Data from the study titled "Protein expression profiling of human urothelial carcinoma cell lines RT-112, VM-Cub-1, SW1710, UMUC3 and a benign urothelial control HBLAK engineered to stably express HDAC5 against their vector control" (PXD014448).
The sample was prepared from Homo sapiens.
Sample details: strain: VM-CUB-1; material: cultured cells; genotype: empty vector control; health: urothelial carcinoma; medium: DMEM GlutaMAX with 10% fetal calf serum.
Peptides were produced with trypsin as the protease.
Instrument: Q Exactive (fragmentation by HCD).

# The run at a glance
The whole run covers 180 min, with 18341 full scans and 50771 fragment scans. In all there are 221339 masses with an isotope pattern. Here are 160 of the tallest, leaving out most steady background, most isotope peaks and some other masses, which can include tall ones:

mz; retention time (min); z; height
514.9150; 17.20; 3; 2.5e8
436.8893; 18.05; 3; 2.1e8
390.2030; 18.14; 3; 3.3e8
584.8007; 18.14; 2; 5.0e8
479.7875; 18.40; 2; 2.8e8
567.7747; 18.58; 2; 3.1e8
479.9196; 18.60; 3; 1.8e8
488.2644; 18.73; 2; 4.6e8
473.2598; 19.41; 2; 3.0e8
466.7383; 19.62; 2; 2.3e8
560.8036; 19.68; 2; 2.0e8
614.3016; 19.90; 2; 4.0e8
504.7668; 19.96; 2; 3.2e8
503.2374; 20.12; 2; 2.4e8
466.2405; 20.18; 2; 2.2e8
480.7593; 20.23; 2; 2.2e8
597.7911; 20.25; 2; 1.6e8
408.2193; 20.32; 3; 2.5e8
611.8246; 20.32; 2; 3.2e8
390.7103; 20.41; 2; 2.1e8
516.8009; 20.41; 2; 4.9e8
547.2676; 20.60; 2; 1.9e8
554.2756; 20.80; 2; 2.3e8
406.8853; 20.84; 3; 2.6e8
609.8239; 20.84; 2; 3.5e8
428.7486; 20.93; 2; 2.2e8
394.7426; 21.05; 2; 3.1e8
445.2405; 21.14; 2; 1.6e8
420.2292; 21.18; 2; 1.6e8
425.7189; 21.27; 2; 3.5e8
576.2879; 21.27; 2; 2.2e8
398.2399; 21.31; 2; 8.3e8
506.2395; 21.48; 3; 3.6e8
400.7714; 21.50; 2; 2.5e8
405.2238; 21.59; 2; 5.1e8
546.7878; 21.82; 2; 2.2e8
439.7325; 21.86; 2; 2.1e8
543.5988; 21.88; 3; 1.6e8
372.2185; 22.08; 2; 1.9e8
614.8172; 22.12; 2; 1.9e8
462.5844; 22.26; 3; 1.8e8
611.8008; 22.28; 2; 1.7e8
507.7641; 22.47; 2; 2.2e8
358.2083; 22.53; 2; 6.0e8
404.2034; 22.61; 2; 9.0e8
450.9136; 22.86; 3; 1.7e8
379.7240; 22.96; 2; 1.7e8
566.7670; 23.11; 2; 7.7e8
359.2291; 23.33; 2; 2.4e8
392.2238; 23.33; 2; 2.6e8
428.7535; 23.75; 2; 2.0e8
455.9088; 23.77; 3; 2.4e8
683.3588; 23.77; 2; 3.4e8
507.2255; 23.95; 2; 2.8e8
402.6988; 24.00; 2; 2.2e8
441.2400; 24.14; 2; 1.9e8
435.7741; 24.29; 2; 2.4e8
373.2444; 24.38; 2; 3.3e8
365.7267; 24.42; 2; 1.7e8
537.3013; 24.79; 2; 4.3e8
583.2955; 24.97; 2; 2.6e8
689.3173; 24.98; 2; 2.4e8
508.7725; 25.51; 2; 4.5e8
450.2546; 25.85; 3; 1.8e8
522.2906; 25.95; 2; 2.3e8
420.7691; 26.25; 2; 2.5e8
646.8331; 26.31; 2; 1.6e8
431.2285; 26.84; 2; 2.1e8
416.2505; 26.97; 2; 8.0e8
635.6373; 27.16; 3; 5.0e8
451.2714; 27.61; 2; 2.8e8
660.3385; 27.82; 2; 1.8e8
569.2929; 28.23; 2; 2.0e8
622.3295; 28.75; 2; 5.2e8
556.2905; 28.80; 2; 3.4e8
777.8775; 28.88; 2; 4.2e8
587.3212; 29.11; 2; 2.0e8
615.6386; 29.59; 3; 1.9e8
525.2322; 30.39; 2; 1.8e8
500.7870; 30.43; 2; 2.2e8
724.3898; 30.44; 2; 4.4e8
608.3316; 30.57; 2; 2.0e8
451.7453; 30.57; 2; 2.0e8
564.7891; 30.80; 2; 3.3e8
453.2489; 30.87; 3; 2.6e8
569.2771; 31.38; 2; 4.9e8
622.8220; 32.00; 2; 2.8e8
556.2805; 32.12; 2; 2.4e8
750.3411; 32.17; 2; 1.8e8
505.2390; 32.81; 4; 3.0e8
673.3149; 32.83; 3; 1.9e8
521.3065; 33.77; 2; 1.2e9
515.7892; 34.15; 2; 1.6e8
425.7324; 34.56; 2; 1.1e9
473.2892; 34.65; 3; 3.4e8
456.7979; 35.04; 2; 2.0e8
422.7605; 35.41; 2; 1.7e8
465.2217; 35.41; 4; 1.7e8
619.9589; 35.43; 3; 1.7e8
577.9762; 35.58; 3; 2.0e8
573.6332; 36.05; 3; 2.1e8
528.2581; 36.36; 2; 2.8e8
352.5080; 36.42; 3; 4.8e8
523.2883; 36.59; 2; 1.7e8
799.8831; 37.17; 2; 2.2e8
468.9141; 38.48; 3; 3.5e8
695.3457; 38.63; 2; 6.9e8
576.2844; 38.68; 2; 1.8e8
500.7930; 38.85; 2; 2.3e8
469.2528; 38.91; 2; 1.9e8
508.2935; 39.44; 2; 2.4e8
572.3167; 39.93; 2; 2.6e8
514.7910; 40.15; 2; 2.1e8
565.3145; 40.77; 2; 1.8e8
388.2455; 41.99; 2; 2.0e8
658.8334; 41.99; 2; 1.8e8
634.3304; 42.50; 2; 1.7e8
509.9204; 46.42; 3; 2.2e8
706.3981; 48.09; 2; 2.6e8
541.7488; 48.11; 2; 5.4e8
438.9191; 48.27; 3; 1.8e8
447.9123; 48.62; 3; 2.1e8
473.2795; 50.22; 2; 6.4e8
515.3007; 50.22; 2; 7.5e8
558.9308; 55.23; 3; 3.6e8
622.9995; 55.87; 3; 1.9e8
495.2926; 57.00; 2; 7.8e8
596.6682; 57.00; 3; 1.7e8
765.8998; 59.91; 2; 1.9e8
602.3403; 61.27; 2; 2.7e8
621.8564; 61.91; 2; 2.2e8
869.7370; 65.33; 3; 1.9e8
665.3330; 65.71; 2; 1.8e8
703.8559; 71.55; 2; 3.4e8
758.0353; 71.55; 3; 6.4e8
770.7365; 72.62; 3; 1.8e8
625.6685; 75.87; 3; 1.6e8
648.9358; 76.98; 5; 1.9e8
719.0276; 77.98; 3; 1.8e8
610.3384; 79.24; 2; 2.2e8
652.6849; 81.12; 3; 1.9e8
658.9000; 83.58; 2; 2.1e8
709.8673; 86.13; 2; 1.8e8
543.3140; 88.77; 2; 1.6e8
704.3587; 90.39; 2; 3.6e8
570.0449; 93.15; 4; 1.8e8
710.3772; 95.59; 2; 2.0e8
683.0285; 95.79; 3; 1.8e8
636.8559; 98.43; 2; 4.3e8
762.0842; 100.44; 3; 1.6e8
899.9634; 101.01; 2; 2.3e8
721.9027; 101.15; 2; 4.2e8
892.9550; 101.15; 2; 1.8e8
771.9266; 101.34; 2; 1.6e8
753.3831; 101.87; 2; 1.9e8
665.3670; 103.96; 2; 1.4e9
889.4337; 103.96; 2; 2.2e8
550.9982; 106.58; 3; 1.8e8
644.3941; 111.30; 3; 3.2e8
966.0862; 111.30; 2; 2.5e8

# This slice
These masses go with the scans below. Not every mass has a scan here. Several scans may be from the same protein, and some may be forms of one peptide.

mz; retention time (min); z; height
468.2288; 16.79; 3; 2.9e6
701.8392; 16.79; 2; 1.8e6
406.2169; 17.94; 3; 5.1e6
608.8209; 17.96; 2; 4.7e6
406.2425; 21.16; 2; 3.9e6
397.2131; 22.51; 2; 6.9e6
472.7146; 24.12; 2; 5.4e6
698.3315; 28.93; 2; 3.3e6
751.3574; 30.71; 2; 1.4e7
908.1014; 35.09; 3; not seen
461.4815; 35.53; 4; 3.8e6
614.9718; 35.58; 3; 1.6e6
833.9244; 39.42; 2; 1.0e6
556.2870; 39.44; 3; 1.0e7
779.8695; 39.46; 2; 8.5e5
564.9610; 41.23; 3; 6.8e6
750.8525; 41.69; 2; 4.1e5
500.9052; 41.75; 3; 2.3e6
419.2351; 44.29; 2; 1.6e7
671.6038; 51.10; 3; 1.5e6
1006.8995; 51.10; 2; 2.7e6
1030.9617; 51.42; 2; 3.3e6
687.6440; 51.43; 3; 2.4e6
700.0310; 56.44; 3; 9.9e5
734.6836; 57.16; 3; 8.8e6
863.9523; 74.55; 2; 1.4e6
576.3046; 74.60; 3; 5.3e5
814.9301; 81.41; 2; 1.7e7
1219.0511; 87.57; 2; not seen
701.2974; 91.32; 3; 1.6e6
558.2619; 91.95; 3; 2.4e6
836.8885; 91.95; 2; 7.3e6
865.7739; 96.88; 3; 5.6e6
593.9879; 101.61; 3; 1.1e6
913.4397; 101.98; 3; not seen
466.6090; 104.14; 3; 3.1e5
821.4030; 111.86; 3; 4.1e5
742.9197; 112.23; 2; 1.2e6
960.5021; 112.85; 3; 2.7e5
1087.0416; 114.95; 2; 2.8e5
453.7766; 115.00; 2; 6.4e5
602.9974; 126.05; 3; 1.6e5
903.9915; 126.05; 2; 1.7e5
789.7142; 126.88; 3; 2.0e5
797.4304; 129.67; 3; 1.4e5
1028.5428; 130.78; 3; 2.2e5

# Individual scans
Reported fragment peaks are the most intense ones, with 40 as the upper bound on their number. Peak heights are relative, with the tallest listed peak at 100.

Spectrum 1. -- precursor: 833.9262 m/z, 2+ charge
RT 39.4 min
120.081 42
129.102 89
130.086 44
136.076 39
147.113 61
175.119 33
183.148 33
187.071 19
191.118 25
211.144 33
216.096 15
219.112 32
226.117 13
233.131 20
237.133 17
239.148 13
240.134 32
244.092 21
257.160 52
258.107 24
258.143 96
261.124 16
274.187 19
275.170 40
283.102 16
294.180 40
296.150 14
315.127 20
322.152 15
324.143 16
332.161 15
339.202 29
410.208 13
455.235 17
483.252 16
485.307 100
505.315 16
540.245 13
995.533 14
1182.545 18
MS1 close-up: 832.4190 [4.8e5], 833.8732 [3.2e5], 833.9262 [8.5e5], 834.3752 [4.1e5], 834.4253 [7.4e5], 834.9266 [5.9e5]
Match: EGNQDKFSYLPIQK
P(correct): 90%
Competing matches: none
Protein: Integrin alpha-6 (ITGA6, P23229)
Peaks accounted for: y4+ = 485.31 | y2-NH3+ = 258.14 | y1-H2O+ = 129.10 | y1+ = 147.11 | y2-H2O+ = 257.16 | y1-NH3+ = 130.09 | imm(F) = 120.08 | y2+ = 275.17 | imm(Y) = 136.08 | int. PIQ = 339.20 | b2+ = 187.07 | b10+ = 1182.55 | b3-H2O+ = 283.10

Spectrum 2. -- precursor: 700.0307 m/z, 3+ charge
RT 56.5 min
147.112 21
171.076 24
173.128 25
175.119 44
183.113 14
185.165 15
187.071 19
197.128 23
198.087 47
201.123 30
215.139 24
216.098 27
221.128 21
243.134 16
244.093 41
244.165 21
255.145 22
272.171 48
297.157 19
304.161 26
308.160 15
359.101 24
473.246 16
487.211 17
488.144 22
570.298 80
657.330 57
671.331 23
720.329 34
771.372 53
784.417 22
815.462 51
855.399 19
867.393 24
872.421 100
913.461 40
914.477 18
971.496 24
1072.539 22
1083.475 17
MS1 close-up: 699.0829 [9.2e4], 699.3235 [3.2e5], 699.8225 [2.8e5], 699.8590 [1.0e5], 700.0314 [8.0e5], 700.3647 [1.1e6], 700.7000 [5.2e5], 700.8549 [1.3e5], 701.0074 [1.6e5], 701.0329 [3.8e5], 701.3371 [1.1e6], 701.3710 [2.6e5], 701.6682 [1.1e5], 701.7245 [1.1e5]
Match: DQKDIALEITVTNSPSNPR
P(correct): 99%
Competing matches: none
Protein: Integrin alpha-6 (ITGA6, P23229)
Peaks accounted for: y8+ = 872.42 | y5+ = 570.30 | y6+ = 657.33 | y7+ = 771.37 | y2+ = 272.17 | y1+ = 175.12 | b2+ = 244.09 | b8+ = 913.46 | int. TV = 201.12 | a2+ = 216.10 | int. TV-CO = 173.13 | int. IT = 215.14 | y9+ = 971.50 | int. IT-H2O = 197.13 | b6+ = 671.33 | y10+ = 1072.54 | b7+ = 784.42 | y2-NH3+ = 255.15 | y8-NH3+ = 855.40 | b4+ = 487.21 | y4+ = 473.25 | int. LE = 243.13 | int. TV-H2O = 183.11

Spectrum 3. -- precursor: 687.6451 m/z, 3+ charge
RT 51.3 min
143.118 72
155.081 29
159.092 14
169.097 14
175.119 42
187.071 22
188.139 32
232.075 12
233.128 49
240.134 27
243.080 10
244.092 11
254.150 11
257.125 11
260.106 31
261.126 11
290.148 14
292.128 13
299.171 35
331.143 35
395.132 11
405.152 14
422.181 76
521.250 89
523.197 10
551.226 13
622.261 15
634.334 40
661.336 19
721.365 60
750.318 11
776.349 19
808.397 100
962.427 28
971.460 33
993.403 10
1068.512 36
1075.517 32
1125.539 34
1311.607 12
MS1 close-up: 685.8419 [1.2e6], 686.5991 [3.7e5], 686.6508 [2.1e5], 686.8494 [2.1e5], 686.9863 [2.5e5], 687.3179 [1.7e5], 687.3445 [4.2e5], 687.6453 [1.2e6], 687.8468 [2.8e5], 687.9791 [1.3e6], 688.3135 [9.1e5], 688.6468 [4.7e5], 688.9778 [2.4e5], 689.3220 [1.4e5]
Match: VC[Carbamidomethyl]AYGAQGEGPYSSLVSC[Carbamidomethyl]R
P(correct): 99%
Competing matches: none
Protein: Integrin beta-4 (ITGB4, P16144)
Peaks accounted for: y7+ = 808.40 | y4+ = 521.25 | y3+ = 422.18 | y6+ = 721.37 | y1+ = 175.12 | y5+ = 634.33 | y9+ = 1068.51 | b3+ = 331.14 | y10+ = 1125.54 | y8+ = 971.46 | b2+ = 260.11 | int. GP = 155.08 | int. GE = 187.07 | b6+ = 622.26 | y3-NH3+ = 405.15 | int. AYG = 292.13 | b5+ = 551.23 | int. C[Carbamidomethyl]A = 232.08 | y12+ = 1311.61 | y4++ = 261.13 | int. GEG = 244.09 | int. GAQ = 257.13 | b7+ = 750.32 | b10+ = 993.40

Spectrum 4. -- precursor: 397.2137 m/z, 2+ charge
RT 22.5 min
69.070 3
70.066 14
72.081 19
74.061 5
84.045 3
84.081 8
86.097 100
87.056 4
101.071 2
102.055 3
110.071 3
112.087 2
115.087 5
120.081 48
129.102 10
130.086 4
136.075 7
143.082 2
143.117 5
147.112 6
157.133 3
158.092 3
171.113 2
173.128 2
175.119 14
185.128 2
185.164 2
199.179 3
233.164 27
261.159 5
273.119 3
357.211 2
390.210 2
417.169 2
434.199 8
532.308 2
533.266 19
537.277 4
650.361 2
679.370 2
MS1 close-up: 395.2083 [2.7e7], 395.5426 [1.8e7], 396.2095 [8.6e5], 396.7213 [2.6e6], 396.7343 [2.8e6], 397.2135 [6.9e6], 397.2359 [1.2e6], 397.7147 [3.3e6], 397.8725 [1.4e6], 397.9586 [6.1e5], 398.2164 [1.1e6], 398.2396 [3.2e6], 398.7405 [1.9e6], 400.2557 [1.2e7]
Match: FIVGSDR
P(correct): 85%
Competing matches: another sequence or form [15%]
Protein: LRP chaperone MESD (MESD, Q14696)
Peaks accounted for: imm(L/I) = 86.10 | imm(F) = 120.08 | a2+ = 233.16 | imm(V) = 72.08 | y5+ = 533.27 | y1+ = 175.12 | y4+ = 434.20 | b2+ = 261.16 | y1-NH3+ = 158.09 | y2-NH3+ = 273.12 | imm(R-NH3) = 112.09 | int. IVGS = 357.21 | y4-NH3+ = 417.17

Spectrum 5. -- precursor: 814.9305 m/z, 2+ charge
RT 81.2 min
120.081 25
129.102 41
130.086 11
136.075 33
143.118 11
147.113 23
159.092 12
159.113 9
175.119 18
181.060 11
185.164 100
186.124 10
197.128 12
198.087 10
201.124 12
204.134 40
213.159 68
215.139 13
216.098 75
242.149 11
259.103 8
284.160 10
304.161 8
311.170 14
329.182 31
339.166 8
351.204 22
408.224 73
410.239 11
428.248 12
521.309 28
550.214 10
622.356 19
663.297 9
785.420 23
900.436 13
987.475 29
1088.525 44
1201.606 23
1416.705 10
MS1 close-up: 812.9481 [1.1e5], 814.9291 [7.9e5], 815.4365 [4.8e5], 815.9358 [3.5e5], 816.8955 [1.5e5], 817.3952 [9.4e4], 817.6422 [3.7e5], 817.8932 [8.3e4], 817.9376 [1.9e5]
Match: VLSQLTSDYTIGFGK
P(correct): 99%
Competing matches: none
Protein: Integrin beta-4 (ITGB4, P16144)
Peaks accounted for: a2+ = 185.16 | int. SQ = 216.10 | y4+ = 408.22 | b2+ = 213.16 | y10+ = 1088.53 | y1-H2O+ = 129.10 | y2+ = 204.13 | imm(Y) = 136.08 | int. LSQ = 329.18 | y9+ = 987.48 | y5+ = 521.31 | imm(F) = 120.08 | y11+ = 1201.61 | y7+ = 785.42 | y1+ = 147.11 | y3+ = 351.20 | y6+ = 622.36 | int. LSQ-H2O = 311.17 | int. LT = 215.14 | y8+ = 900.44 | int. LS = 201.12 | b4+ = 428.25 | int. LT-H2O = 197.13 | y1-NH3+ = 130.09 | int. QL = 242.15 | b4-H2O+ = 410.24 | int. SQ-H2O = 198.09 | y13+ = 1416.71 | y2-H2O+ = 186.12

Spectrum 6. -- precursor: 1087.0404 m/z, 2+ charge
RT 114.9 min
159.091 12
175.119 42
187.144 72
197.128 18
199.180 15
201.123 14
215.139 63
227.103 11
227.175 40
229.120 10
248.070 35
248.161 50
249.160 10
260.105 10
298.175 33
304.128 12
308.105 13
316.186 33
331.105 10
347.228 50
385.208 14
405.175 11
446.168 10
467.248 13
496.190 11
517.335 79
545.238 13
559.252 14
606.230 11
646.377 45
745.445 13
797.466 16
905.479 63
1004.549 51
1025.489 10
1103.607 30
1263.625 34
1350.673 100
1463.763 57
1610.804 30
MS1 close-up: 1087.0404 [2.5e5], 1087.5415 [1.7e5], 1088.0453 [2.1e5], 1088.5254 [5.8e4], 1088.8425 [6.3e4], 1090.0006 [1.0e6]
Match: TLTSC[Carbamidomethyl]FLSC[Carbamidomethyl]VVC[Carbamidomethyl]VEGIVTK
P(correct): 99%
Competing matches: none
Protein: DNA replication licensing factor MCM3 (MCM3, P25205)
Peaks accounted for: y12+ = 1350.67 | y5+ = 517.34 | a2+ = 187.14 | y8+ = 905.48 | b2+ = 215.14 | y13+ = 1463.76 | y9+ = 1004.55 | y2+ = 248.16 | y3+ = 347.23 | y6+ = 646.38 | int. SC[Carbamidomethyl] = 248.07 | b3+ = 316.19 | b3-H2O+ = 298.18 | y10+ = 1103.61 | b2-H2O+ = 197.13 | int. LS = 201.12 | b4-H2O+ = 385.21 | int. C[Carbamidomethyl]F = 308.11 | b5-H2O+ = 545.24 | y7+ = 745.45 | int. C[Carbamidomethyl]V = 260.11 | int. C[Carbamidomethyl]VEG = 446.17 | int. VE = 229.12

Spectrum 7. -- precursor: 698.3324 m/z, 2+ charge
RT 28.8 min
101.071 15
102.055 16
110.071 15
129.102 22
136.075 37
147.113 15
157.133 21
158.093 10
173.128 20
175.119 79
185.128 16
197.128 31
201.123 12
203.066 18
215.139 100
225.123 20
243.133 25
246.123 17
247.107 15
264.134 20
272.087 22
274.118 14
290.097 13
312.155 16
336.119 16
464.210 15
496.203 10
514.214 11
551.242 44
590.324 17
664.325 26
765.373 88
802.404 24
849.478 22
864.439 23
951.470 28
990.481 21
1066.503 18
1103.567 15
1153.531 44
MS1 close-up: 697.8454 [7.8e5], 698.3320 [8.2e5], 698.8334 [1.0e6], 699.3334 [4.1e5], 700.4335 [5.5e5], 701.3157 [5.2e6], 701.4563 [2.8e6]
Match: ELSDSVTLSSSDR
P(correct): 99%
Competing matches: none
Protein: Nuclear pore complex protein Nup155 (NUP155, O75694)
Peaks accounted for: a2+ = 215.14 | y7+ = 765.37 | y1+ = 175.12 | y11+ = 1153.53 | y5+ = 551.24 | y9+ = 951.47 | y6+ = 664.33 | b2+ = 243.13 | y8+ = 864.44 | int. SDS-H2O = 272.09 | b2-H2O+ = 225.12 | int. LS-CO = 173.13 | int. SD = 203.07 | y10+ = 1066.50 | b3-H2O+ = 312.16 | a1+ = 102.06 | y4+ = 464.21 | int. SDS = 290.10 | int. LS = 201.12 | b5-H2O+ = 514.21 | y1-NH3+ = 158.09

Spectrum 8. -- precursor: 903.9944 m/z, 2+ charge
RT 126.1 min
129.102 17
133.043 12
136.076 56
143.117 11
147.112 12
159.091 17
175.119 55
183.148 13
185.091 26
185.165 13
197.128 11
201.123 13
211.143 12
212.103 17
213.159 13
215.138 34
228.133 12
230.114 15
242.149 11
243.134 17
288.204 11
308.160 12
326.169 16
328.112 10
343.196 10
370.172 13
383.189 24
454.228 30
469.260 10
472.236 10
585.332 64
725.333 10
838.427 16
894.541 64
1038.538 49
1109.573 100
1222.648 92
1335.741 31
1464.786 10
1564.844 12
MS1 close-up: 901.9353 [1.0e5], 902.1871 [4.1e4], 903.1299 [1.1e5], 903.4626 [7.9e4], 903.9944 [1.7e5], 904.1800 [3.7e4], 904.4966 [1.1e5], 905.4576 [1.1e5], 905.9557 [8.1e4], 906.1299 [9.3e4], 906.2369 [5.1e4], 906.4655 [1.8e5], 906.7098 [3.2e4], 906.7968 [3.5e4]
Match: ELTGALIASLINC[Carbamidomethyl]YIR
P(correct): 99%
Competing matches: none
Protein: Nuclear pore complex protein Nup155 (NUP155, O75694)
Peaks accounted for: y9+ = 1109.57 | y10+ = 1222.65 | b6+ = 585.33 | imm(Y) = 136.08 | y1+ = 175.12 | y8+ = 1038.54 | a2+ = 215.14 | y11+ = 1335.74 | b5-H2O+ = 454.23 | b4-H2O+ = 383.19 | int. TGA-H2O = 212.10 | b2+ = 243.13 | b3-H2O+ = 326.17 | y6+ = 838.43 | int. TGA = 230.11 | int. SL = 201.12 | y14+ = 1564.84 | imm(C(cam)) = 133.04 | int. IN = 228.13 | int. GAL = 242.15 | y2+ = 288.20 | y5+ = 725.33 | b5+ = 472.24 | int. LTGA = 343.20

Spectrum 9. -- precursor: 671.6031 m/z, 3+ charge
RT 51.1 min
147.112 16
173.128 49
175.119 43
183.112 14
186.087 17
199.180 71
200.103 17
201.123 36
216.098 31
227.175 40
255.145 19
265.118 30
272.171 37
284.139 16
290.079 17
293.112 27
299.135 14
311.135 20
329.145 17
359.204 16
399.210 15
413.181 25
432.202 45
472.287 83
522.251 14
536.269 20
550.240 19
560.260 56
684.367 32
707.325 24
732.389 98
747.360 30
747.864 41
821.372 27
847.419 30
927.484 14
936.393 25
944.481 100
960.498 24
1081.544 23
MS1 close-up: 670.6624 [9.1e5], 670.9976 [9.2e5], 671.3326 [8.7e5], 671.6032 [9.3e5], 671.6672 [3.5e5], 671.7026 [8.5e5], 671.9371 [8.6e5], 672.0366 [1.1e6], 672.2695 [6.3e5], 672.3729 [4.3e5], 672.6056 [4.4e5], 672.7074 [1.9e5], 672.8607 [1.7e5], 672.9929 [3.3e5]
Match: YEGQFC[Carbamidomethyl]EYDNFQC[Carbamidomethyl]PR
P(correct): 99%
Competing matches: none
Protein: Integrin beta-4 (ITGB4, P16144)
Peaks accounted for: y4+ = 560.26 | y3+ = 432.20 | y1+ = 175.12 | y2+ = 272.17 | a2+ = 265.12 | y6+ = 821.37 | b2+ = 293.11 | y7+ = 936.39 | y5+ = 707.33 | y2-NH3+ = 255.15 | y8++ = 550.24
Probable co-eluting peptide: LLEAQIATGGVIDPVHSHR, 3+, precursor 671.70. Ions: b2+ = 227.18 | y3+ = 399.21 | y4+ = 536.27 | y6+ = 732.39 | y7+ = 847.42 | y8+ = 960.50

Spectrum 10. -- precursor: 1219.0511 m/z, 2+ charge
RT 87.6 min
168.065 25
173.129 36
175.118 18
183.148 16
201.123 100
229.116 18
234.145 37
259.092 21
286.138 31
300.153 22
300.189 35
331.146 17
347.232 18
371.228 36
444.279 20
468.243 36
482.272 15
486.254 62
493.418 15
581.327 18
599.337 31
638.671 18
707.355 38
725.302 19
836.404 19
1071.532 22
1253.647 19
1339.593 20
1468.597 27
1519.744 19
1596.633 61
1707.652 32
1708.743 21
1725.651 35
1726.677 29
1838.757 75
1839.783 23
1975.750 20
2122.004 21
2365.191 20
Match: SIVEGIIEEEEEDEEGSESISK
P(correct): 90%
Competing matches: none
Protein: Protein phosphatase methylesterase 1 (PPME1, Q9Y570)
Peaks accounted for: b2+ = 201.12 | y16+ = 1838.76 | b5+ = 486.25 | y14+ = 1596.63 | y7+ = 707.36 | y2+ = 234.15 | b5-H2O+ = 468.24 | a2+ = 173.13 | b3+ = 300.19 | y15-H2O+ = 1707.65 | int. VEG = 286.14 | b6+ = 599.34 | int. EGI = 300.15 | int. EE = 259.09 | y8+ = 836.40 | y13-H2O++ = 725.30 | int. VE = 229.12 | y3+ = 347.23 | b6-H2O+ = 581.33

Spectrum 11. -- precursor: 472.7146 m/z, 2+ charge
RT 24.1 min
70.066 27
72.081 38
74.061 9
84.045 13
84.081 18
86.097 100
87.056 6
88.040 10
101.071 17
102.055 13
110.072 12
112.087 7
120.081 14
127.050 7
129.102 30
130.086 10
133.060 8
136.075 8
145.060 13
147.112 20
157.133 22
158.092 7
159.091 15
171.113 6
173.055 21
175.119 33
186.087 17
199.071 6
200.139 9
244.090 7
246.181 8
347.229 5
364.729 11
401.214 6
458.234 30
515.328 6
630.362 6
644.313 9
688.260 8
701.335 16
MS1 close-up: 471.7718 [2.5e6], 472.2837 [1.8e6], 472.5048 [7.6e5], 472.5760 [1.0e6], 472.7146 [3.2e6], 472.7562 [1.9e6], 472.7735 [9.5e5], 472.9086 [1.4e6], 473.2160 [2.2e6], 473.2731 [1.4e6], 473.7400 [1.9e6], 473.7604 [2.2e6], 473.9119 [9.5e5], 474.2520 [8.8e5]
Match: N[Deamidated]GAGWGPER
P(correct): 98%
Competing matches: none
Protein: Integrin beta-4 (ITGB4, P16144)
Peaks accounted for: y1+ = 175.12 | y4+ = 458.23 | imm(P) = 70.07 | b2+ = 173.06 | int. GAG = 186.09 | y6+ = 701.34 | imm(W) = 159.09 | imm(E-H2O) = 84.05 | imm(E) = 102.06 | a2+ = 145.06 | a1+ = 88.04 | y5+ = 644.31 | imm(R-NH3) = 112.09 | y1-NH3+ = 158.09 | b3+ = 244.09 | y3+ = 401.21

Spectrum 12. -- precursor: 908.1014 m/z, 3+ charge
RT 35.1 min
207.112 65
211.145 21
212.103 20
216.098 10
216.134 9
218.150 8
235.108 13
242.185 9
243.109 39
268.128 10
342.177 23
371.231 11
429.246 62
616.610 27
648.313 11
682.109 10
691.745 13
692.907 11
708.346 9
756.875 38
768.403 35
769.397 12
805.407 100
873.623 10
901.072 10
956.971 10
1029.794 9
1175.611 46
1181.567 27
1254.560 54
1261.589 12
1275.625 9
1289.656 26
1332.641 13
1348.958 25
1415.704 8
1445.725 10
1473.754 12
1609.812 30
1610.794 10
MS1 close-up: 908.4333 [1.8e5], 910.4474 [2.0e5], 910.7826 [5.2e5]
Match: SFTSQM[Oxidation]LSSQPPPHGDLGAPQNPNAK
P(correct): 90%
Competing matches: none
Protein: Integrin beta-4 (ITGB4, P16144)
Peaks accounted for: y16++ = 805.41 | a2+ = 207.11 | y4+ = 429.25 | int. QN = 243.11 | y15++ = 756.88 | y7+ = 768.40 | y16+ = 1609.81 | int. NP = 212.10 | b2+ = 235.11 | int. SQ = 216.10 | y14++ = 708.35 | y2+ = 218.15 | y14+ = 1415.70

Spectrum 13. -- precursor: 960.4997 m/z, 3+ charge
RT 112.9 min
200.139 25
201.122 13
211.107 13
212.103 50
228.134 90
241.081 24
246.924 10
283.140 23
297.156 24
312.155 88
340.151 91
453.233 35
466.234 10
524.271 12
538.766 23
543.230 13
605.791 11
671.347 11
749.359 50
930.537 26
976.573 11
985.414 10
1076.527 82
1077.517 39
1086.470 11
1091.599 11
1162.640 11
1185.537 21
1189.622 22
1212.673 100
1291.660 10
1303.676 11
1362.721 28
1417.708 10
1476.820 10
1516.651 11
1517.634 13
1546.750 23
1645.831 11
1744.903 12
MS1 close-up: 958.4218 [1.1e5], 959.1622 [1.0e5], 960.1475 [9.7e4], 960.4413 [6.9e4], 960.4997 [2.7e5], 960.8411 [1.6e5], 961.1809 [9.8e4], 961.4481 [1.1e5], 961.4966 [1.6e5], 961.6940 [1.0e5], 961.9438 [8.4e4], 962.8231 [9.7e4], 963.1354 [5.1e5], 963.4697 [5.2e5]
Match: LNIPNPAQTSVVVEDLLPNH[Carbamidomethyl]SYVFR
P(correct): 40%
Competing matches: another sequence or form [60%]
Protein: Integrin beta-4 (ITGB4, P16144), if the peptide is right
Peaks accounted for: b2+ = 228.13 | y8+ = 1076.53 | a2+ = 200.14 | int. PAQ = 297.16 | y12+ = 1546.75 | y8++ = 538.77 | int. NPA = 283.14 | y9+ = 1189.62 | b2-NH3+ = 211.11 | y14+ = 1744.90 | y13+ = 1645.83 | y5+ = 671.35 | y11+ = 1417.71

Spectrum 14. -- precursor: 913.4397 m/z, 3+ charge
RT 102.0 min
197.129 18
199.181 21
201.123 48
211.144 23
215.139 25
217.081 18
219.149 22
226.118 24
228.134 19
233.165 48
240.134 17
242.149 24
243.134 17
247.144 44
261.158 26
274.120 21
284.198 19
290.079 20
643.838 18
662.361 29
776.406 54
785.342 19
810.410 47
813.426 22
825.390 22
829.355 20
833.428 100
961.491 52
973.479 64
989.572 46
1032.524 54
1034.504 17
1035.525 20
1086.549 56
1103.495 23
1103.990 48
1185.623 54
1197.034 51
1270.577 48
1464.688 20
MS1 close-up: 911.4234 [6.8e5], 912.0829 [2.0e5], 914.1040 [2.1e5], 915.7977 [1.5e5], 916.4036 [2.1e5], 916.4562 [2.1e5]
Match: RPN[Deamidated]GDIVGYLVTC[Carbamidomethyl]EMAQGGGPATAFR
P(correct): 80%
Competing matches: another sequence or form [20%]
Protein: Integrin beta-4 (ITGB4, P16144), if the peptide is right
Peaks accounted for: y9+ = 833.43 | b9+ = 973.48 | b10+ = 1086.55 | y11+ = 1032.52 | b11+ = 1185.62 | y8+ = 776.41 | y10+ = 961.49 | int. VT = 201.12 | b8+ = 810.41 | y6+ = 662.36 | int. GPA = 226.12 | int. C[Carbamidomethyl]E = 290.08 | b12++ = 643.84

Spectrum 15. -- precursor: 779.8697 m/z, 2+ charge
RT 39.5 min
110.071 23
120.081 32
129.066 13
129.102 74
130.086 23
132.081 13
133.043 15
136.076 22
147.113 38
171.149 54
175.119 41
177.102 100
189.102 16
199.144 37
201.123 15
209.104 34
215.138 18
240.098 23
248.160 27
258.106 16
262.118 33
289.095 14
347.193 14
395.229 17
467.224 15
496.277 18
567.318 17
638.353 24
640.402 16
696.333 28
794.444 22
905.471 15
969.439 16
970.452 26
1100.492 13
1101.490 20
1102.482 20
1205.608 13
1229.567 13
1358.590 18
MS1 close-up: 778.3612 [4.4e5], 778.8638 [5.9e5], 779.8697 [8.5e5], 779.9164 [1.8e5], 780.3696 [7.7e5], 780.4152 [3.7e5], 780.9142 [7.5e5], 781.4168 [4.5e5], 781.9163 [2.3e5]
Match: [Carbamidomethyl]-FGSC[Carbamidomethyl]QQGVAATFTK
P(correct): 70%
Competing matches: another sequence or form [30%]
Protein: Integrin alpha-6 (ITGA6, P23229), if the peptide is right
Peaks accounted for: a1+ = 177.10 | y1-H2O+ = 129.10 | y1+ = 147.11 | b2+ = 262.12 | imm(F) = 120.08 | y2+ = 248.16 | y6+ = 638.35 | y1-NH3+ = 130.09 | y8+ = 794.44 | y4+ = 496.28 | y3+ = 395.23 | y5+ = 567.32 | y9-NH3+ = 905.47 | imm(C(cam)) = 133.04

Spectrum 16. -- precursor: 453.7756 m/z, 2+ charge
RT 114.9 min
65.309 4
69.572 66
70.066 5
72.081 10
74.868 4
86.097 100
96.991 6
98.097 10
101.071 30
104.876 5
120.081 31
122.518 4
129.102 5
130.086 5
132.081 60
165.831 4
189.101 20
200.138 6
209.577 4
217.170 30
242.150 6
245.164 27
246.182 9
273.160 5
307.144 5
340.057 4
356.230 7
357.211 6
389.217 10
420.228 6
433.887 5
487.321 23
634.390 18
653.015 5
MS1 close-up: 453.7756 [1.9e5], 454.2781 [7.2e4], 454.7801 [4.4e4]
Match: KYQINLK
P(correct): 60%
Competing matches: another sequence or form [40%]
Protein: Transcription factor E2F5 (E2F5, Q15329), if the peptide is right
Peaks accounted for: imm(L/I) = 86.10 | imm(Q) = 101.07 | y4+ = 487.32 | y3-H2O+ = 356.23 | y3-NH3+ = 357.21 | b3+ = 420.23 | y1-NH3+ = 130.09 | y1-H2O+ = 129.10

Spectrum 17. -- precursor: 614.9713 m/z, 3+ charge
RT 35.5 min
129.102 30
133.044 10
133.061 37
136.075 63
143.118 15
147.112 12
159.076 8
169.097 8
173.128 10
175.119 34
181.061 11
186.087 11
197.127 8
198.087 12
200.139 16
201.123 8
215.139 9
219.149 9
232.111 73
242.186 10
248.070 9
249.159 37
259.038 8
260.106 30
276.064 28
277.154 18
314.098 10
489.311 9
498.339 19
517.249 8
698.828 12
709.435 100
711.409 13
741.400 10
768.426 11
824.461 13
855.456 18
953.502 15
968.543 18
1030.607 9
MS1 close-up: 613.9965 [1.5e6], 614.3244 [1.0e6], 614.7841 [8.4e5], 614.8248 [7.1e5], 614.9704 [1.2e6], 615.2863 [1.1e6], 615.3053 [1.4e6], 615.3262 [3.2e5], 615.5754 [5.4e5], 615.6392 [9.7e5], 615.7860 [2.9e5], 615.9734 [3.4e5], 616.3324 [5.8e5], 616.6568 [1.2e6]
Match: LYAVFTDYEHDKVSR
P(correct): 90%
Competing matches: none
Protein: Polyribonucleotide nucleotidyltransferase 1, mitochondrial (PNPT1, Q8TCS8)
Peaks accounted for: imm(Y) = 136.08 | a2+ = 249.16 | y1+ = 175.12 | b2+ = 277.15 | y11++ = 698.83 | y6+ = 741.40 | y4+ = 489.31
Probable co-eluting peptide: DC[Carbamidomethyl]EDPNPLIR, 2+, precursor 614.79. Ions: b2+ = 276.06 | y4+ = 498.34 | y6+ = 709.44 | y7+ = 824.46 | y8+ = 953.50

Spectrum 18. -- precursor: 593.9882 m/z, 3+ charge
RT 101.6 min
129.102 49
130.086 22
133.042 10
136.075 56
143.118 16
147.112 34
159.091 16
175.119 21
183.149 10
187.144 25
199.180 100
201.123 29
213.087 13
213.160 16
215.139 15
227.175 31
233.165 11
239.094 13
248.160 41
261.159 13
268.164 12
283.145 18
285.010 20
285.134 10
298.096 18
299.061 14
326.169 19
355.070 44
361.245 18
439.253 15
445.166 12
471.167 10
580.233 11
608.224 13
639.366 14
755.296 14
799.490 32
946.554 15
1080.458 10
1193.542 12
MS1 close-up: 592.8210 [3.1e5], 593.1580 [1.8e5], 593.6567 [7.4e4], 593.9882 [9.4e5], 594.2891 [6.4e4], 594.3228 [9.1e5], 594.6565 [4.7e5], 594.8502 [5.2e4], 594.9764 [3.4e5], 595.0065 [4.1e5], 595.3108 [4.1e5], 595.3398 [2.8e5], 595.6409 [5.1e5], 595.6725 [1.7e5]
Match: ILFYC[Carbamidomethyl]HFPDLLLTK
P(correct): 99%
Competing matches: none
Protein: Alpha-1,3/1,6-mannosyltransferase ALG2 (ALG2, Q9H553)
Peaks accounted for: a2+ = 199.18 | imm(Y) = 136.08 | y1-H2O+ = 129.10 | y2+ = 248.16 | y1+ = 147.11 | y7+ = 799.49 | b2+ = 227.18 | int. LT-CO = 187.14 | y1-NH3+ = 130.09 | int. PDL = 326.17 | int. C[Carbamidomethyl]H = 298.10 | y3+ = 361.25 | int. LT = 215.14 | y8+ = 946.55 | int. PDLL = 439.25 | int. FYC[Carbamidomethyl]H = 608.22 | int. PD = 213.09 | int. LF = 261.16 | b9+ = 1193.54 | int. C[Carbamidomethyl]HF = 445.17 | int. LF-CO = 233.17 | int. HF = 285.13 | int. FYC[Carbamidomethyl] = 471.17 | imm(C(cam)) = 133.04

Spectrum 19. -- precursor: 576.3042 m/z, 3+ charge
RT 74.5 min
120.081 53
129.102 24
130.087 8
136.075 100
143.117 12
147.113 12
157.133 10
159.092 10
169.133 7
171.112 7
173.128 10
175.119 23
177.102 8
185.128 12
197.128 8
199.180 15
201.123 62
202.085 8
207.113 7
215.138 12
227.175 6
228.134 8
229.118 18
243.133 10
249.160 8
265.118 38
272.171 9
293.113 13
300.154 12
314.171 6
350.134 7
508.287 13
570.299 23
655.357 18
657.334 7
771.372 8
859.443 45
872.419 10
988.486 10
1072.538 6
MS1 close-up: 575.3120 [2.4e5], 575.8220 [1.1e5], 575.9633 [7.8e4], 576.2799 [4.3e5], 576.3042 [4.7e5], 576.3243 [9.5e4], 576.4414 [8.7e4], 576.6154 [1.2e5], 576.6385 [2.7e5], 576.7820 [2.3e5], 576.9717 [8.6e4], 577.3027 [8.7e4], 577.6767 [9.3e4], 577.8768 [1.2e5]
Compared with scan 2, this peptide measures about 371.18 Da lighter. Recurring here: that scan's y1+, y2+, y5+, y6+, y7+, y8+ and y10+. Shifted by that mass: scan 2's b6+ to 300.15 (b3+ here).
Match: DIALEITVTNSPSNPR
P(correct): 99%
Competing matches: none
Protein: Integrin alpha-6 (ITGA6, P23229)
Peaks accounted for: a2+ = 201.12 | y5+ = 570.30 | y1+ = 175.12 | b2+ = 229.12 | b3+ = 300.15 | y8+ = 872.42 | y2+ = 272.17 | y7+ = 771.37 | y6+ = 657.33 | int. ALE = 314.17 | y10+ = 1072.54

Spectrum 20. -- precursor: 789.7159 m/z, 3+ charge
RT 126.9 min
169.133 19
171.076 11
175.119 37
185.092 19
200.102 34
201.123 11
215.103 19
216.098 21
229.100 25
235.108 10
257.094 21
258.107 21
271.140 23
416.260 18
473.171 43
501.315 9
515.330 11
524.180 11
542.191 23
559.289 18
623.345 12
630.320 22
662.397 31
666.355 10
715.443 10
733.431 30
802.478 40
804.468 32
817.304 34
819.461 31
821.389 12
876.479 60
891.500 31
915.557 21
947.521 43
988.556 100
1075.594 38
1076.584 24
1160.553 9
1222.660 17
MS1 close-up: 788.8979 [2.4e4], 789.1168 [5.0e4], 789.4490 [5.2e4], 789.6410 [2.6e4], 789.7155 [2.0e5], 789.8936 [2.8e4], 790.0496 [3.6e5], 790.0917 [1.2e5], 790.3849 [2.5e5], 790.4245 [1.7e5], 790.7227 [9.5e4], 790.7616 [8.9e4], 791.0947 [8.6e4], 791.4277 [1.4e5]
Match: C[Pyro-carbamidomethyl]LDTSQELSGAFSPSAAFVLQR
P(correct): 75%
Competing matches: another sequence or form [25%]
Protein: Fibronectin type III domain-containing protein 3B (FNDC3B, Q53EP0), if the peptide is right
Peaks accounted for: y9+ = 988.56 | b4+ = 473.17 | y10+ = 1075.59 | y1+ = 175.12 | b7+ = 817.30 | y7+ = 804.47 | y8+ = 891.50 | y5+ = 662.40 | y6+ = 733.43 | a2+ = 229.10 | b5-H2O+ = 542.19 | int. QE = 258.11 | int. SQ = 216.10 | b2+ = 257.09 | int. SP = 185.09 | y3+ = 416.26 | y11+ = 1222.66 | y4+ = 515.33 | int. LS = 201.12 | int. FS = 235.11

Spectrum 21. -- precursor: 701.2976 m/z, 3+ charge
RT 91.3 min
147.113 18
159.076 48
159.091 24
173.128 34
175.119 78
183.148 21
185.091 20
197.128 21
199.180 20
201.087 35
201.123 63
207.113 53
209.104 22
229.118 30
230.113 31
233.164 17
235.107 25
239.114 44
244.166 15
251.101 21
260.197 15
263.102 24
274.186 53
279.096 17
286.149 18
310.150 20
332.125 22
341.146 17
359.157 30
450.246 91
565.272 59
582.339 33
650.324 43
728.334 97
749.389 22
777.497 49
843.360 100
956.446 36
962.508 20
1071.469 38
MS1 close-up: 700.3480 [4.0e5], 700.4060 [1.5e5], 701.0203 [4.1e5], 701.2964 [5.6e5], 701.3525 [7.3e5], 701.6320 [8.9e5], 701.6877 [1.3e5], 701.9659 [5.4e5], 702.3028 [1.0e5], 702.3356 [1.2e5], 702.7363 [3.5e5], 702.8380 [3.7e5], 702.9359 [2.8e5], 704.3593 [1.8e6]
Match: SAAEMYGSSFDLDYDFQR
P(correct): 99%
Competing matches: none
Protein: a variant or close relative of Heterogeneous nuclear ribonucleoproteins C1/C2 (HNRNPC, P07910)
Peaks accounted for: y6+ = 843.36 | y5+ = 728.33 | y3+ = 450.25 | y1+ = 175.12 | int. DL-CO = 201.12 | y4+ = 565.27 | int. SF-CO = 207.11 | b2+ = 159.08 | y8+ = 1071.47 | y7+ = 956.45 | int. AE = 201.09 | b3+ = 230.11 | int. DL = 229.12 | b4+ = 359.16 | int. SF = 235.11 | int. FD = 263.10 | int. AEM = 332.13 | int. DY-CO = 251.10 | y2-NH3+ = 286.15 | int. DY = 279.10 | b4-H2O+ = 341.15

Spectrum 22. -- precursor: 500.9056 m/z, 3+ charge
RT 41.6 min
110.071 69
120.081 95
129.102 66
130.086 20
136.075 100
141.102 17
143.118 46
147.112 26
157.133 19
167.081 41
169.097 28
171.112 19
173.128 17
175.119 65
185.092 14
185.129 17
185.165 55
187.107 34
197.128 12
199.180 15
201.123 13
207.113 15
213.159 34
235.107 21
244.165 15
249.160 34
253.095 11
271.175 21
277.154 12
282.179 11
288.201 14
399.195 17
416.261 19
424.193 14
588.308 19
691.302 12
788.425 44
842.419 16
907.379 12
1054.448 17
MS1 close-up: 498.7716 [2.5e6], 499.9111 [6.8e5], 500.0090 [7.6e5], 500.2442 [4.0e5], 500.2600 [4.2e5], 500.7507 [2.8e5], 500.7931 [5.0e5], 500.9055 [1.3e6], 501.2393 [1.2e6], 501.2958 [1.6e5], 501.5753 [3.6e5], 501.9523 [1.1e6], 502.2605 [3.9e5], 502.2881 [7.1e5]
Against scan 17, the neutral mass is about 342.20 Da lighter. The peaks in common include that scan's b2+. Shifted by that mass: scan 17's y4+ to 147.11 (y1+ here), y6+ to 399.20 (y3+ here).
Match: LYAVFTDYEHDK
P(correct): 99%
Competing matches: none
Protein: Polyribonucleotide nucleotidyltransferase 1, mitochondrial (PNPT1, Q8TCS8)
Peaks accounted for: imm(Y) = 136.08 | imm(F) = 120.08 | imm(H) = 110.07 | y1-H2O+ = 129.10 | a2+ = 249.16 | y1+ = 147.11 | y1-NH3+ = 130.09 | y8+ = 1054.45 | y3+ = 399.20 | y7+ = 907.38 | y5+ = 691.30 | b2+ = 277.15

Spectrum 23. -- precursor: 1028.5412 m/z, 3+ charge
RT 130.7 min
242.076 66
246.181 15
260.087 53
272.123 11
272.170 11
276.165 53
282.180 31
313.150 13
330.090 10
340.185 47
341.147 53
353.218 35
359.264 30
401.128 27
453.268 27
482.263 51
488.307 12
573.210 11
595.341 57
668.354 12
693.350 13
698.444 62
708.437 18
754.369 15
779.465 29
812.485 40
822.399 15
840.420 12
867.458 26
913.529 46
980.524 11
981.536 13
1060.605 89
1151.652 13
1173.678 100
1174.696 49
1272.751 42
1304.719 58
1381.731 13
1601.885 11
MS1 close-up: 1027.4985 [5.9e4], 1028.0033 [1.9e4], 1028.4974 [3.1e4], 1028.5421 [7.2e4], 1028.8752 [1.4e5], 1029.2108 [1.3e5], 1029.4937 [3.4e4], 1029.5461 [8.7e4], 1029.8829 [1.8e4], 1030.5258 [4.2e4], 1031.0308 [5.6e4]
Match: DGSVPLAAEILAGGC[Carbamidomethyl]AGGSQVIFTNPLEIVK
P(correct): 90%
Competing matches: none
Protein: Electrogenic aspartate/glutamate antiporter SLC25A13, mitochondrial (SLC25A13, Q9UJS0)
Peaks accounted for: y10+ = 1173.68 | y9+ = 1060.61 | b3-H2O+ = 242.08 | y6+ = 698.44 | int. PLAAEI = 595.34 | b3+ = 260.09 | b4-H2O+ = 341.15 | int. PLAAE = 482.26 | int. PLE = 340.19 | y8+ = 913.53 | y11+ = 1272.75 | y7+ = 812.49 | int. PLAA = 353.22 | int. PLA = 282.18 | y3+ = 359.26 | int. PLEI = 453.27 | y2+ = 246.18 | b9-H2O+ = 822.40 | b8-H2O+ = 693.35 | int. TNP = 313.15 | y4+ = 488.31 | y15+ = 1601.89 | int. AAE = 272.12

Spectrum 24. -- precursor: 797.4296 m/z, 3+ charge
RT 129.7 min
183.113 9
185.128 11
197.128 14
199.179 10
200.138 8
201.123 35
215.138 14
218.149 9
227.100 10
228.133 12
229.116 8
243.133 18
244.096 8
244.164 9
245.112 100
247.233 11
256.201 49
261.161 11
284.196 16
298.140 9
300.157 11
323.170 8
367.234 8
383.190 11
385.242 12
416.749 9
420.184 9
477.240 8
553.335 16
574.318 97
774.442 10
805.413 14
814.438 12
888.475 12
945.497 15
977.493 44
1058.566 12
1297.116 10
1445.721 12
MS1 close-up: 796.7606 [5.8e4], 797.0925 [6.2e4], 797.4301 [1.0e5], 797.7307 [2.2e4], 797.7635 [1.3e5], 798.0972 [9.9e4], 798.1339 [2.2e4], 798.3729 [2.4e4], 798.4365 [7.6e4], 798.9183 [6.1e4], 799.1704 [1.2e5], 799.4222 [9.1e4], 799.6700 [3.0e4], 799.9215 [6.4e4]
Match: [Carbamidomethyl]-ILTSVDQYLELIGNSLPGTTAK
P(correct): 40%
Competing matches: another sequence or form [60%]
Protein: Protein Niban 2 (NIBAN2, Q96TA1), if the peptide is right
Peaks accounted for: y6+ = 574.32 | a2+ = 256.20 | b8+ = 977.49 | y2-NH3+ = 201.12 | int. LE = 243.13 | b5-H2O+ = 553.34 | b2+ = 284.20 | y10+ = 945.50 | int. LT = 215.14 | int. LT-H2O = 197.13 | b3+ = 385.24 | y9+ = 888.48 | b7+ = 814.44 | y8+ = 774.44 | y2+ = 218.15 | y2-H2O+ = 200.14 | b3-H2O+ = 367.23

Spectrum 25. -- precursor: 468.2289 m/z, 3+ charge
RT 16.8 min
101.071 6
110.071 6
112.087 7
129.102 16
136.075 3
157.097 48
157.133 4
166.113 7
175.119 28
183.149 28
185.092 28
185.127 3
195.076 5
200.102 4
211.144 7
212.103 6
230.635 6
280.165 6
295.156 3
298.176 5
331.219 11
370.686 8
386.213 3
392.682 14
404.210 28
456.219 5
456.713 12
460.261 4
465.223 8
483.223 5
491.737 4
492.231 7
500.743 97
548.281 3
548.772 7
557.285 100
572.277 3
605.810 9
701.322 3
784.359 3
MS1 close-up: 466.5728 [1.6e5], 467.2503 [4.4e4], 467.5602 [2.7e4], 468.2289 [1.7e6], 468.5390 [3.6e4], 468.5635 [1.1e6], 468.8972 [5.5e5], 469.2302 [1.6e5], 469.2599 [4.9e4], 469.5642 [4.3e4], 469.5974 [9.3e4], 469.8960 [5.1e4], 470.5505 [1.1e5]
Match: WLQQEEEERR
P(correct): 90%
Competing matches: none
Protein: Inner centromere protein (INCENP, Q9NQS7)
Peaks accounted for: y1+ = 175.12 | y2+ = 331.22 | imm(R-NH3) = 112.09 | y2++ = 166.11 | y3++ = 230.64 | imm(Q) = 101.07 | y3+ = 460.26 | y4-NH3+ = 572.28 | y5-NH3+ = 701.32 | y4++ = 295.16

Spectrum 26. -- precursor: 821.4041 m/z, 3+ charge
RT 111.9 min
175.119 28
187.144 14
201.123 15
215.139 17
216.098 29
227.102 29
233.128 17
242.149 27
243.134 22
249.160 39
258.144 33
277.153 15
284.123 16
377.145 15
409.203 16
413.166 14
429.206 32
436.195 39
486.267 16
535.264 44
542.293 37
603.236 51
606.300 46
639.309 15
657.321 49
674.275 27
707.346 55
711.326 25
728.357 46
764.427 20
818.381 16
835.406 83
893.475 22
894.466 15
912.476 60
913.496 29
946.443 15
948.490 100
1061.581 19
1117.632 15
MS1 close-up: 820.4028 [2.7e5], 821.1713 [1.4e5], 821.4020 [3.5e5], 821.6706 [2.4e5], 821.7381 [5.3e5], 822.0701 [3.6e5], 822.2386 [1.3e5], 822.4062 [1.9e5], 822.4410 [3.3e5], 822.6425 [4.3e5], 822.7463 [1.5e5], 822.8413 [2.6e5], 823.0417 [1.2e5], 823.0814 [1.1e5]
Match: [Carbamidomethyl]-ISGNLDAPEGGFDAILQTAVC[Carbamidomethyl]TR
P(correct): 70%
Competing matches: another sequence or form [30%]
Protein: Integrin beta-4 (ITGB4, P16144), if the peptide is right
Peaks accounted for: y8+ = 948.49 | y7+ = 835.41 | y6+ = 707.35 | int. PEGGFD = 603.24 | b6+ = 657.32 | b7+ = 728.36 | y5+ = 606.30 | y4+ = 535.26 | y3+ = 436.20 | b5+ = 542.29 | b2+ = 258.14 | b4+ = 429.21 | int. PE = 227.10 | y1+ = 175.12 | int. LQ = 242.15 | b7-NH3+ = 711.33 | y9+ = 1061.58 | y7-NH3+ = 818.38 | int. DAP = 284.12 | y7-H2O++ = 409.20 | b6-H2O+ = 639.31 | int. GGFD = 377.15 | int. DAPE = 413.17

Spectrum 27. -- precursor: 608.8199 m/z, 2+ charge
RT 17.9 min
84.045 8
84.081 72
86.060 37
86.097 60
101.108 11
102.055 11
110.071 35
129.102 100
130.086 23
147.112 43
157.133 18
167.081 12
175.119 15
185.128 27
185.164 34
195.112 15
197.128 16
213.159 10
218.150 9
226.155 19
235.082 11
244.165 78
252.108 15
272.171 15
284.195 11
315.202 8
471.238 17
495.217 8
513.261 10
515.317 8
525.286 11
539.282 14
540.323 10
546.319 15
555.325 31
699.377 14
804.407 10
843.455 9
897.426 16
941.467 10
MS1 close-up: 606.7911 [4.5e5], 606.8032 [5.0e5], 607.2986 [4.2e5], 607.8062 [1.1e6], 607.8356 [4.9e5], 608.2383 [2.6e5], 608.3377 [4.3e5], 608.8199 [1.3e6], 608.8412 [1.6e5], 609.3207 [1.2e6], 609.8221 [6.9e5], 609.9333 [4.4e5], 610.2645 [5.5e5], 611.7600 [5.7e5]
Match: KFHEAQLSEK
P(correct): 90%
Competing matches: none
Protein: Nuclear pore complex protein Nup155 (NUP155, O75694)
Peaks accounted for: y1-H2O+ = 129.10 | imm(K-NH3) = 84.08 | imm(L/I) = 86.10 | y1+ = 147.11 | imm(H) = 110.07 | y1-NH3+ = 130.09 | b8++ = 471.24 | imm(E) = 102.06 | a1+ = 101.11 | y7+ = 804.41 | b8+ = 941.47 | imm(E-H2O) = 84.05

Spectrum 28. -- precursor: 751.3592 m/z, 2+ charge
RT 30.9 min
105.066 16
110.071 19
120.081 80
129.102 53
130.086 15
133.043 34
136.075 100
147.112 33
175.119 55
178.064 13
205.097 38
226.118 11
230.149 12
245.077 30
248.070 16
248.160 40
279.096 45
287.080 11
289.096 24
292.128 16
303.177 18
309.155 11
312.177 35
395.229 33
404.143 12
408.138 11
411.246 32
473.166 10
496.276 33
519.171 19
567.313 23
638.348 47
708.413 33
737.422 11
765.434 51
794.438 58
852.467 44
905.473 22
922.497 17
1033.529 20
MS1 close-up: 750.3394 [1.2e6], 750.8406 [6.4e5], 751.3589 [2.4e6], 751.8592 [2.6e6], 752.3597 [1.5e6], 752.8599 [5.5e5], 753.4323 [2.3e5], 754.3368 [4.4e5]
Match: FGSC[Carbamidomethyl]QQGVAATFTK
P(correct): 99%
Competing matches: none
Protein: Integrin alpha-6 (ITGA6, P23229)
Peaks accounted for: imm(F) = 120.08 | y8+ = 794.44 | y1-H2O+ = 129.10 | y6+ = 638.35 | y2+ = 248.16 | b2+ = 205.10 | imm(C(cam)) = 133.04 | y1+ = 147.11 | y3+ = 395.23 | y4+ = 496.28 | int. C[Carbamidomethyl]Q = 289.10 | y5+ = 567.31 | y9-NH3+ = 905.47 | y10-NH3+ = 1033.53 | y9+ = 922.50 | b3+ = 292.13 | int. SC[Carbamidomethyl] = 248.07 | y1-NH3+ = 130.09 | y2-H2O+ = 230.15 | y7+ = 737.42

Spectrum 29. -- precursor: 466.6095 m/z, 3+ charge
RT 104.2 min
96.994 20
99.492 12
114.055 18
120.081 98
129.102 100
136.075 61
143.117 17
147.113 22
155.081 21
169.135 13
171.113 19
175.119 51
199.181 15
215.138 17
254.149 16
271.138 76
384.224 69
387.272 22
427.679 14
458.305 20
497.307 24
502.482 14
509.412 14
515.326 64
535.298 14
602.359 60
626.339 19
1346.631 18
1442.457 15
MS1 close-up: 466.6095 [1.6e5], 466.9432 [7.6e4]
Match: [Carbamidomethyl]-VNILEVASGAVLR
P(correct): 75%
Competing matches: another sequence or form [25%]
Protein: Transducin beta-like protein 3 (TBL3, Q12788), if the peptide is right
Peaks accounted for: a1+ = 129.10 | b2+ = 271.14 | b3+ = 384.22 | y5+ = 515.33 | y6+ = 602.36 | y1+ = 175.12 | b4+ = 497.31 | y3+ = 387.27 | y4+ = 458.31 | b5+ = 626.34 | int. VA = 171.11 | int. VA-CO = 143.12

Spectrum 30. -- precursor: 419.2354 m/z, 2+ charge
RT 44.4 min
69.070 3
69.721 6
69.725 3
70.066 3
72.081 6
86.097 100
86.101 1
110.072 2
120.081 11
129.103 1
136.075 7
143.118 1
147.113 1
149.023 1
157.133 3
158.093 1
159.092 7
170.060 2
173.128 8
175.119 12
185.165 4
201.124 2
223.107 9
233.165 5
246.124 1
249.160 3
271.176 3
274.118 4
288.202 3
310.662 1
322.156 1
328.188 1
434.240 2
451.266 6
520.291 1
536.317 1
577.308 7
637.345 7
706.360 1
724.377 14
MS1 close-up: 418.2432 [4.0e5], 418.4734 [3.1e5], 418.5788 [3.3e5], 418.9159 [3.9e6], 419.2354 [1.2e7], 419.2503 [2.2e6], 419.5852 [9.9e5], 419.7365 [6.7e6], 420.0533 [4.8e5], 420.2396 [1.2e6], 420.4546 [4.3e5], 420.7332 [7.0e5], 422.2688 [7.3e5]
Match: LFGPFTR
P(correct): 80%
Competing matches: another sequence or form [20%]
Protein: Cytochrome b-245 light chain (CYBA, P13498), if the peptide is right
Peaks accounted for: imm(L/I) = 86.10 | y6+ = 724.38 | y1+ = 175.12 | imm(F) = 120.08 | y5+ = 577.31 | a2+ = 233.17 | imm(P) = 70.07 | y6-H2O+ = 706.36 | y4+ = 520.29 | y1-NH3+ = 158.09

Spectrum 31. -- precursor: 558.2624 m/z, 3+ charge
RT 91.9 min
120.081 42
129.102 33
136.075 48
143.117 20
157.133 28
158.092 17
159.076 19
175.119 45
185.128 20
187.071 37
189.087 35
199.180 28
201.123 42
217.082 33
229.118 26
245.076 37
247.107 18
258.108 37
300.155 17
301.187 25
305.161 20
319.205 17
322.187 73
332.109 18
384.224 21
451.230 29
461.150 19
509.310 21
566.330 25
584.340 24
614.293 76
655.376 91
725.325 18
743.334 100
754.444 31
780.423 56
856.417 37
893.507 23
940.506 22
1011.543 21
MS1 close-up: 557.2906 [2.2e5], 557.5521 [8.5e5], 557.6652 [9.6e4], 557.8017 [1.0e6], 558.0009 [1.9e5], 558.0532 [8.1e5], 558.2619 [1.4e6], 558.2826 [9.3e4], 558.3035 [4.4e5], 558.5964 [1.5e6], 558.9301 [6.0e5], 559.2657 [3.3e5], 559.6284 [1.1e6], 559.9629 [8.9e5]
Match: SEDEVGSLIEYEFR
P(correct): 99%
Competing matches: none
Protein: Integrin alpha-6 (ITGA6, P23229)
Peaks accounted for: y5+ = 743.33 | y4+ = 614.29 | y2+ = 322.19 | imm(Y) = 136.08 | y1+ = 175.12 | int. SL = 201.12 | imm(F) = 120.08 | y6+ = 856.42 | int. ED = 245.08 | a2+ = 189.09 | b2+ = 217.08 | y3+ = 451.23 | int. EV = 229.12 | y2-NH3+ = 305.16 | b4+ = 461.15 | y5-H2O+ = 725.33 | b3+ = 332.11 | y1-NH3+ = 158.09

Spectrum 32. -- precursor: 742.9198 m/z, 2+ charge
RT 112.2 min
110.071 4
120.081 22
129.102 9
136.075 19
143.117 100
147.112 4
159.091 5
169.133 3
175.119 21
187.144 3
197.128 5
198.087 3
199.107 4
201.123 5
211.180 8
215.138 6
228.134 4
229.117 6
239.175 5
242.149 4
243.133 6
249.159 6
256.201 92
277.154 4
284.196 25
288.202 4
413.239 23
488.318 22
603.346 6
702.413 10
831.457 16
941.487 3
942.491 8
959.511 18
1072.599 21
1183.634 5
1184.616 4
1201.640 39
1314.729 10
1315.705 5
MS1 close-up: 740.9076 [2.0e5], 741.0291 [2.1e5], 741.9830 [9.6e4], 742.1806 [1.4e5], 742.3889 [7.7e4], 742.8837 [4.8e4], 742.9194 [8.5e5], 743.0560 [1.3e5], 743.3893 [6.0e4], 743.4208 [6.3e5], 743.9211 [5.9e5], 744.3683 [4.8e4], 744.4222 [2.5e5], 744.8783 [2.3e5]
Match: [Carbamidomethyl]-LLELQEVDSLLR
P(correct): 70%
Competing matches: another sequence or form [30%]
Protein: Integrin beta-4 (ITGB4, P16144), if the peptide is right
Peaks accounted for: a1+ = 143.12 | a2+ = 256.20 | y10+ = 1201.64 | b2+ = 284.20 | b3+ = 413.24 | y4+ = 488.32 | y1+ = 175.12 | y9+ = 1072.60 | y8+ = 959.51 | y7+ = 831.46 | y11+ = 1314.73 | y6+ = 702.41 | y8-NH3+ = 942.49 | y5+ = 603.35 | int. LE-CO = 215.14 | int. LE = 243.13 | int. EV = 229.12 | y10-H2O+ = 1183.63 | int. SL = 201.12 | y2+ = 288.20 | y10-NH3+ = 1184.62 | int. LQ = 242.15

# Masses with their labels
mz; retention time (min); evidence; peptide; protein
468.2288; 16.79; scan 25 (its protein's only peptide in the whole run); WLQQEEEERR; INCENP (rests on one peptide)
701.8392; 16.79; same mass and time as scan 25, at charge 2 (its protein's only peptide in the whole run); WLQQEEEERR; INCENP (rests on one peptide)
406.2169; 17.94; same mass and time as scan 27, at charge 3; KFHEAQLSEK; NUP155
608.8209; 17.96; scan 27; KFHEAQLSEK; NUP155
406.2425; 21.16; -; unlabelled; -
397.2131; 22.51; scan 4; FIVGSDR; MESD
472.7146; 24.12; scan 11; N[Deamidated]GAGWGPER; ITGB4
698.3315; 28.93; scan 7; ELSDSVTLSSSDR; NUP155
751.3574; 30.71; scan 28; FGSC[Carbamidomethyl]QQGVAATFTK; ITGA6
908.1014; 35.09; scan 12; SFTSQM[Oxidation]LSSQPPPHGDLGAPQNPNAK; ITGB4
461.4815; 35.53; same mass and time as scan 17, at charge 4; LYAVFTDYEHDKVSR; PNPT1
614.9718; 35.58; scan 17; LYAVFTDYEHDKVSR; PNPT1
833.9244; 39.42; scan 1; EGNQDKFSYLPIQK; ITGA6
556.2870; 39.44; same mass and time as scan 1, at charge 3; EGNQDKFSYLPIQK; ITGA6
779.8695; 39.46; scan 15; [Carbamidomethyl]-FGSC[Carbamidomethyl]QQGVAATFTK (uncertain); ITGA6, if the peptide is right
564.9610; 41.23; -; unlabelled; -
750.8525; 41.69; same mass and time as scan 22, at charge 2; LYAVFTDYEHDK; PNPT1
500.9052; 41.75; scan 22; LYAVFTDYEHDK; PNPT1
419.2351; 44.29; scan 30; LFGPFTR (uncertain); CYBA, if the peptide is right
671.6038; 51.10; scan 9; YEGQFC[Carbamidomethyl]EYDNFQC[Carbamidomethyl]PR; ITGB4
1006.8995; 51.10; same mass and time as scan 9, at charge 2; YEGQFC[Carbamidomethyl]EYDNFQC[Carbamidomethyl]PR; ITGB4
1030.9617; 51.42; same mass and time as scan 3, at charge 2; VC[Carbamidomethyl]AYGAQGEGPYSSLVSC[Carbamidomethyl]R; ITGB4
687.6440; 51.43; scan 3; VC[Carbamidomethyl]AYGAQGEGPYSSLVSC[Carbamidomethyl]R; ITGB4
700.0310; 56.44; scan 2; DQKDIALEITVTNSPSNPR; ITGA6
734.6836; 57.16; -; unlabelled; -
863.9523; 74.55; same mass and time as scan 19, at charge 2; DIALEITVTNSPSNPR; ITGA6
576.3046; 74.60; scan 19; DIALEITVTNSPSNPR; ITGA6
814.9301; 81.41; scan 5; VLSQLTSDYTIGFGK; ITGB4
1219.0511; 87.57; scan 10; SIVEGIIEEEEEDEEGSESISK; PPME1
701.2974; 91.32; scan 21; SAAEMYGSSFDLDYDFQR; a variant or close relative of HNRNPC
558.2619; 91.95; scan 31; SEDEVGSLIEYEFR; ITGA6
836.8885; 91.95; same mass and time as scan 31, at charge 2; SEDEVGSLIEYEFR; ITGA6
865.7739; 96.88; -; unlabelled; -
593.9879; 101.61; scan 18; ILFYC[Carbamidomethyl]HFPDLLLTK; ALG2
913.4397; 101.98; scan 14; RPN[Deamidated]GDIVGYLVTC[Carbamidomethyl]EMAQGGGPATAFR (uncertain); ITGB4, if the peptide is right
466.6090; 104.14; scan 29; [Carbamidomethyl]-VNILEVASGAVLR (uncertain); TBL3, if the peptide is right
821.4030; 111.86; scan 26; [Carbamidomethyl]-ISGNLDAPEGGFDAILQTAVC[Carbamidomethyl]TR (uncertain); ITGB4, if the peptide is right
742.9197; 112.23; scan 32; [Carbamidomethyl]-LLELQEVDSLLR (uncertain); ITGB4, if the peptide is right
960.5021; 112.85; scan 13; LNIPNPAQTSVVVEDLLPNH[Carbamidomethyl]SYVFR (only a guess); ITGB4, if the peptide is right
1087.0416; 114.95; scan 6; TLTSC[Carbamidomethyl]FLSC[Carbamidomethyl]VVC[Carbamidomethyl]VEGIVTK; MCM3
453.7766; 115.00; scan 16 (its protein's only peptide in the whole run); KYQINLK (uncertain); E2F5, if the peptide is right (rests on one peptide)
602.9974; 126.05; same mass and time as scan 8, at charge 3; ELTGALIASLINC[Carbamidomethyl]YIR; NUP155
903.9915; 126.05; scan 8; ELTGALIASLINC[Carbamidomethyl]YIR; NUP155
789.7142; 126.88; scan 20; C[Pyro-carbamidomethyl]LDTSQELSGAFSPSAAFVLQR (uncertain); FNDC3B, if the peptide is right
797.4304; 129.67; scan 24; [Carbamidomethyl]-ILTSVDQYLELIGNSLPGTTAK (only a guess); NIBAN2, if the peptide is right
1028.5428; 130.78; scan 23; DGSVPLAAEILAGGC[Carbamidomethyl]AGGSQVIFTNPLEIVK; SLC25A13

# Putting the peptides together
- Scans 1, 2, 19, 28 and 31: 5 peptides of Integrin alpha-6 (ITGA6, P23229). These scans cover residues 185-198, 685-698, 707-725 and 861-874 of its 1130 residues. Scan 15 may belong here too.
- Scans 3, 5, 9, 11 and 12: 5 peptides of Integrin beta-4 (ITGB4, P16144). These scans cover residues 159-173, 531-545, 1111-1136, 1196-1214 and 1302-1310 of its 1822 residues. Scans 13, 14, 26 and 32 may belong here too.
- Scans 7, 8 and 27: 3 peptides of Nuclear pore complex protein Nup155 (NUP155, O75694). These scans cover residues 766-775, 832-847 and 1228-1240 of its 1391 residues.
- Scans 17 and 22: 2 peptides of Polyribonucleotide nucleotidyltransferase 1, mitochondrial (PNPT1, Q8TCS8). These scans cover residues 295-309 of its 783 residues.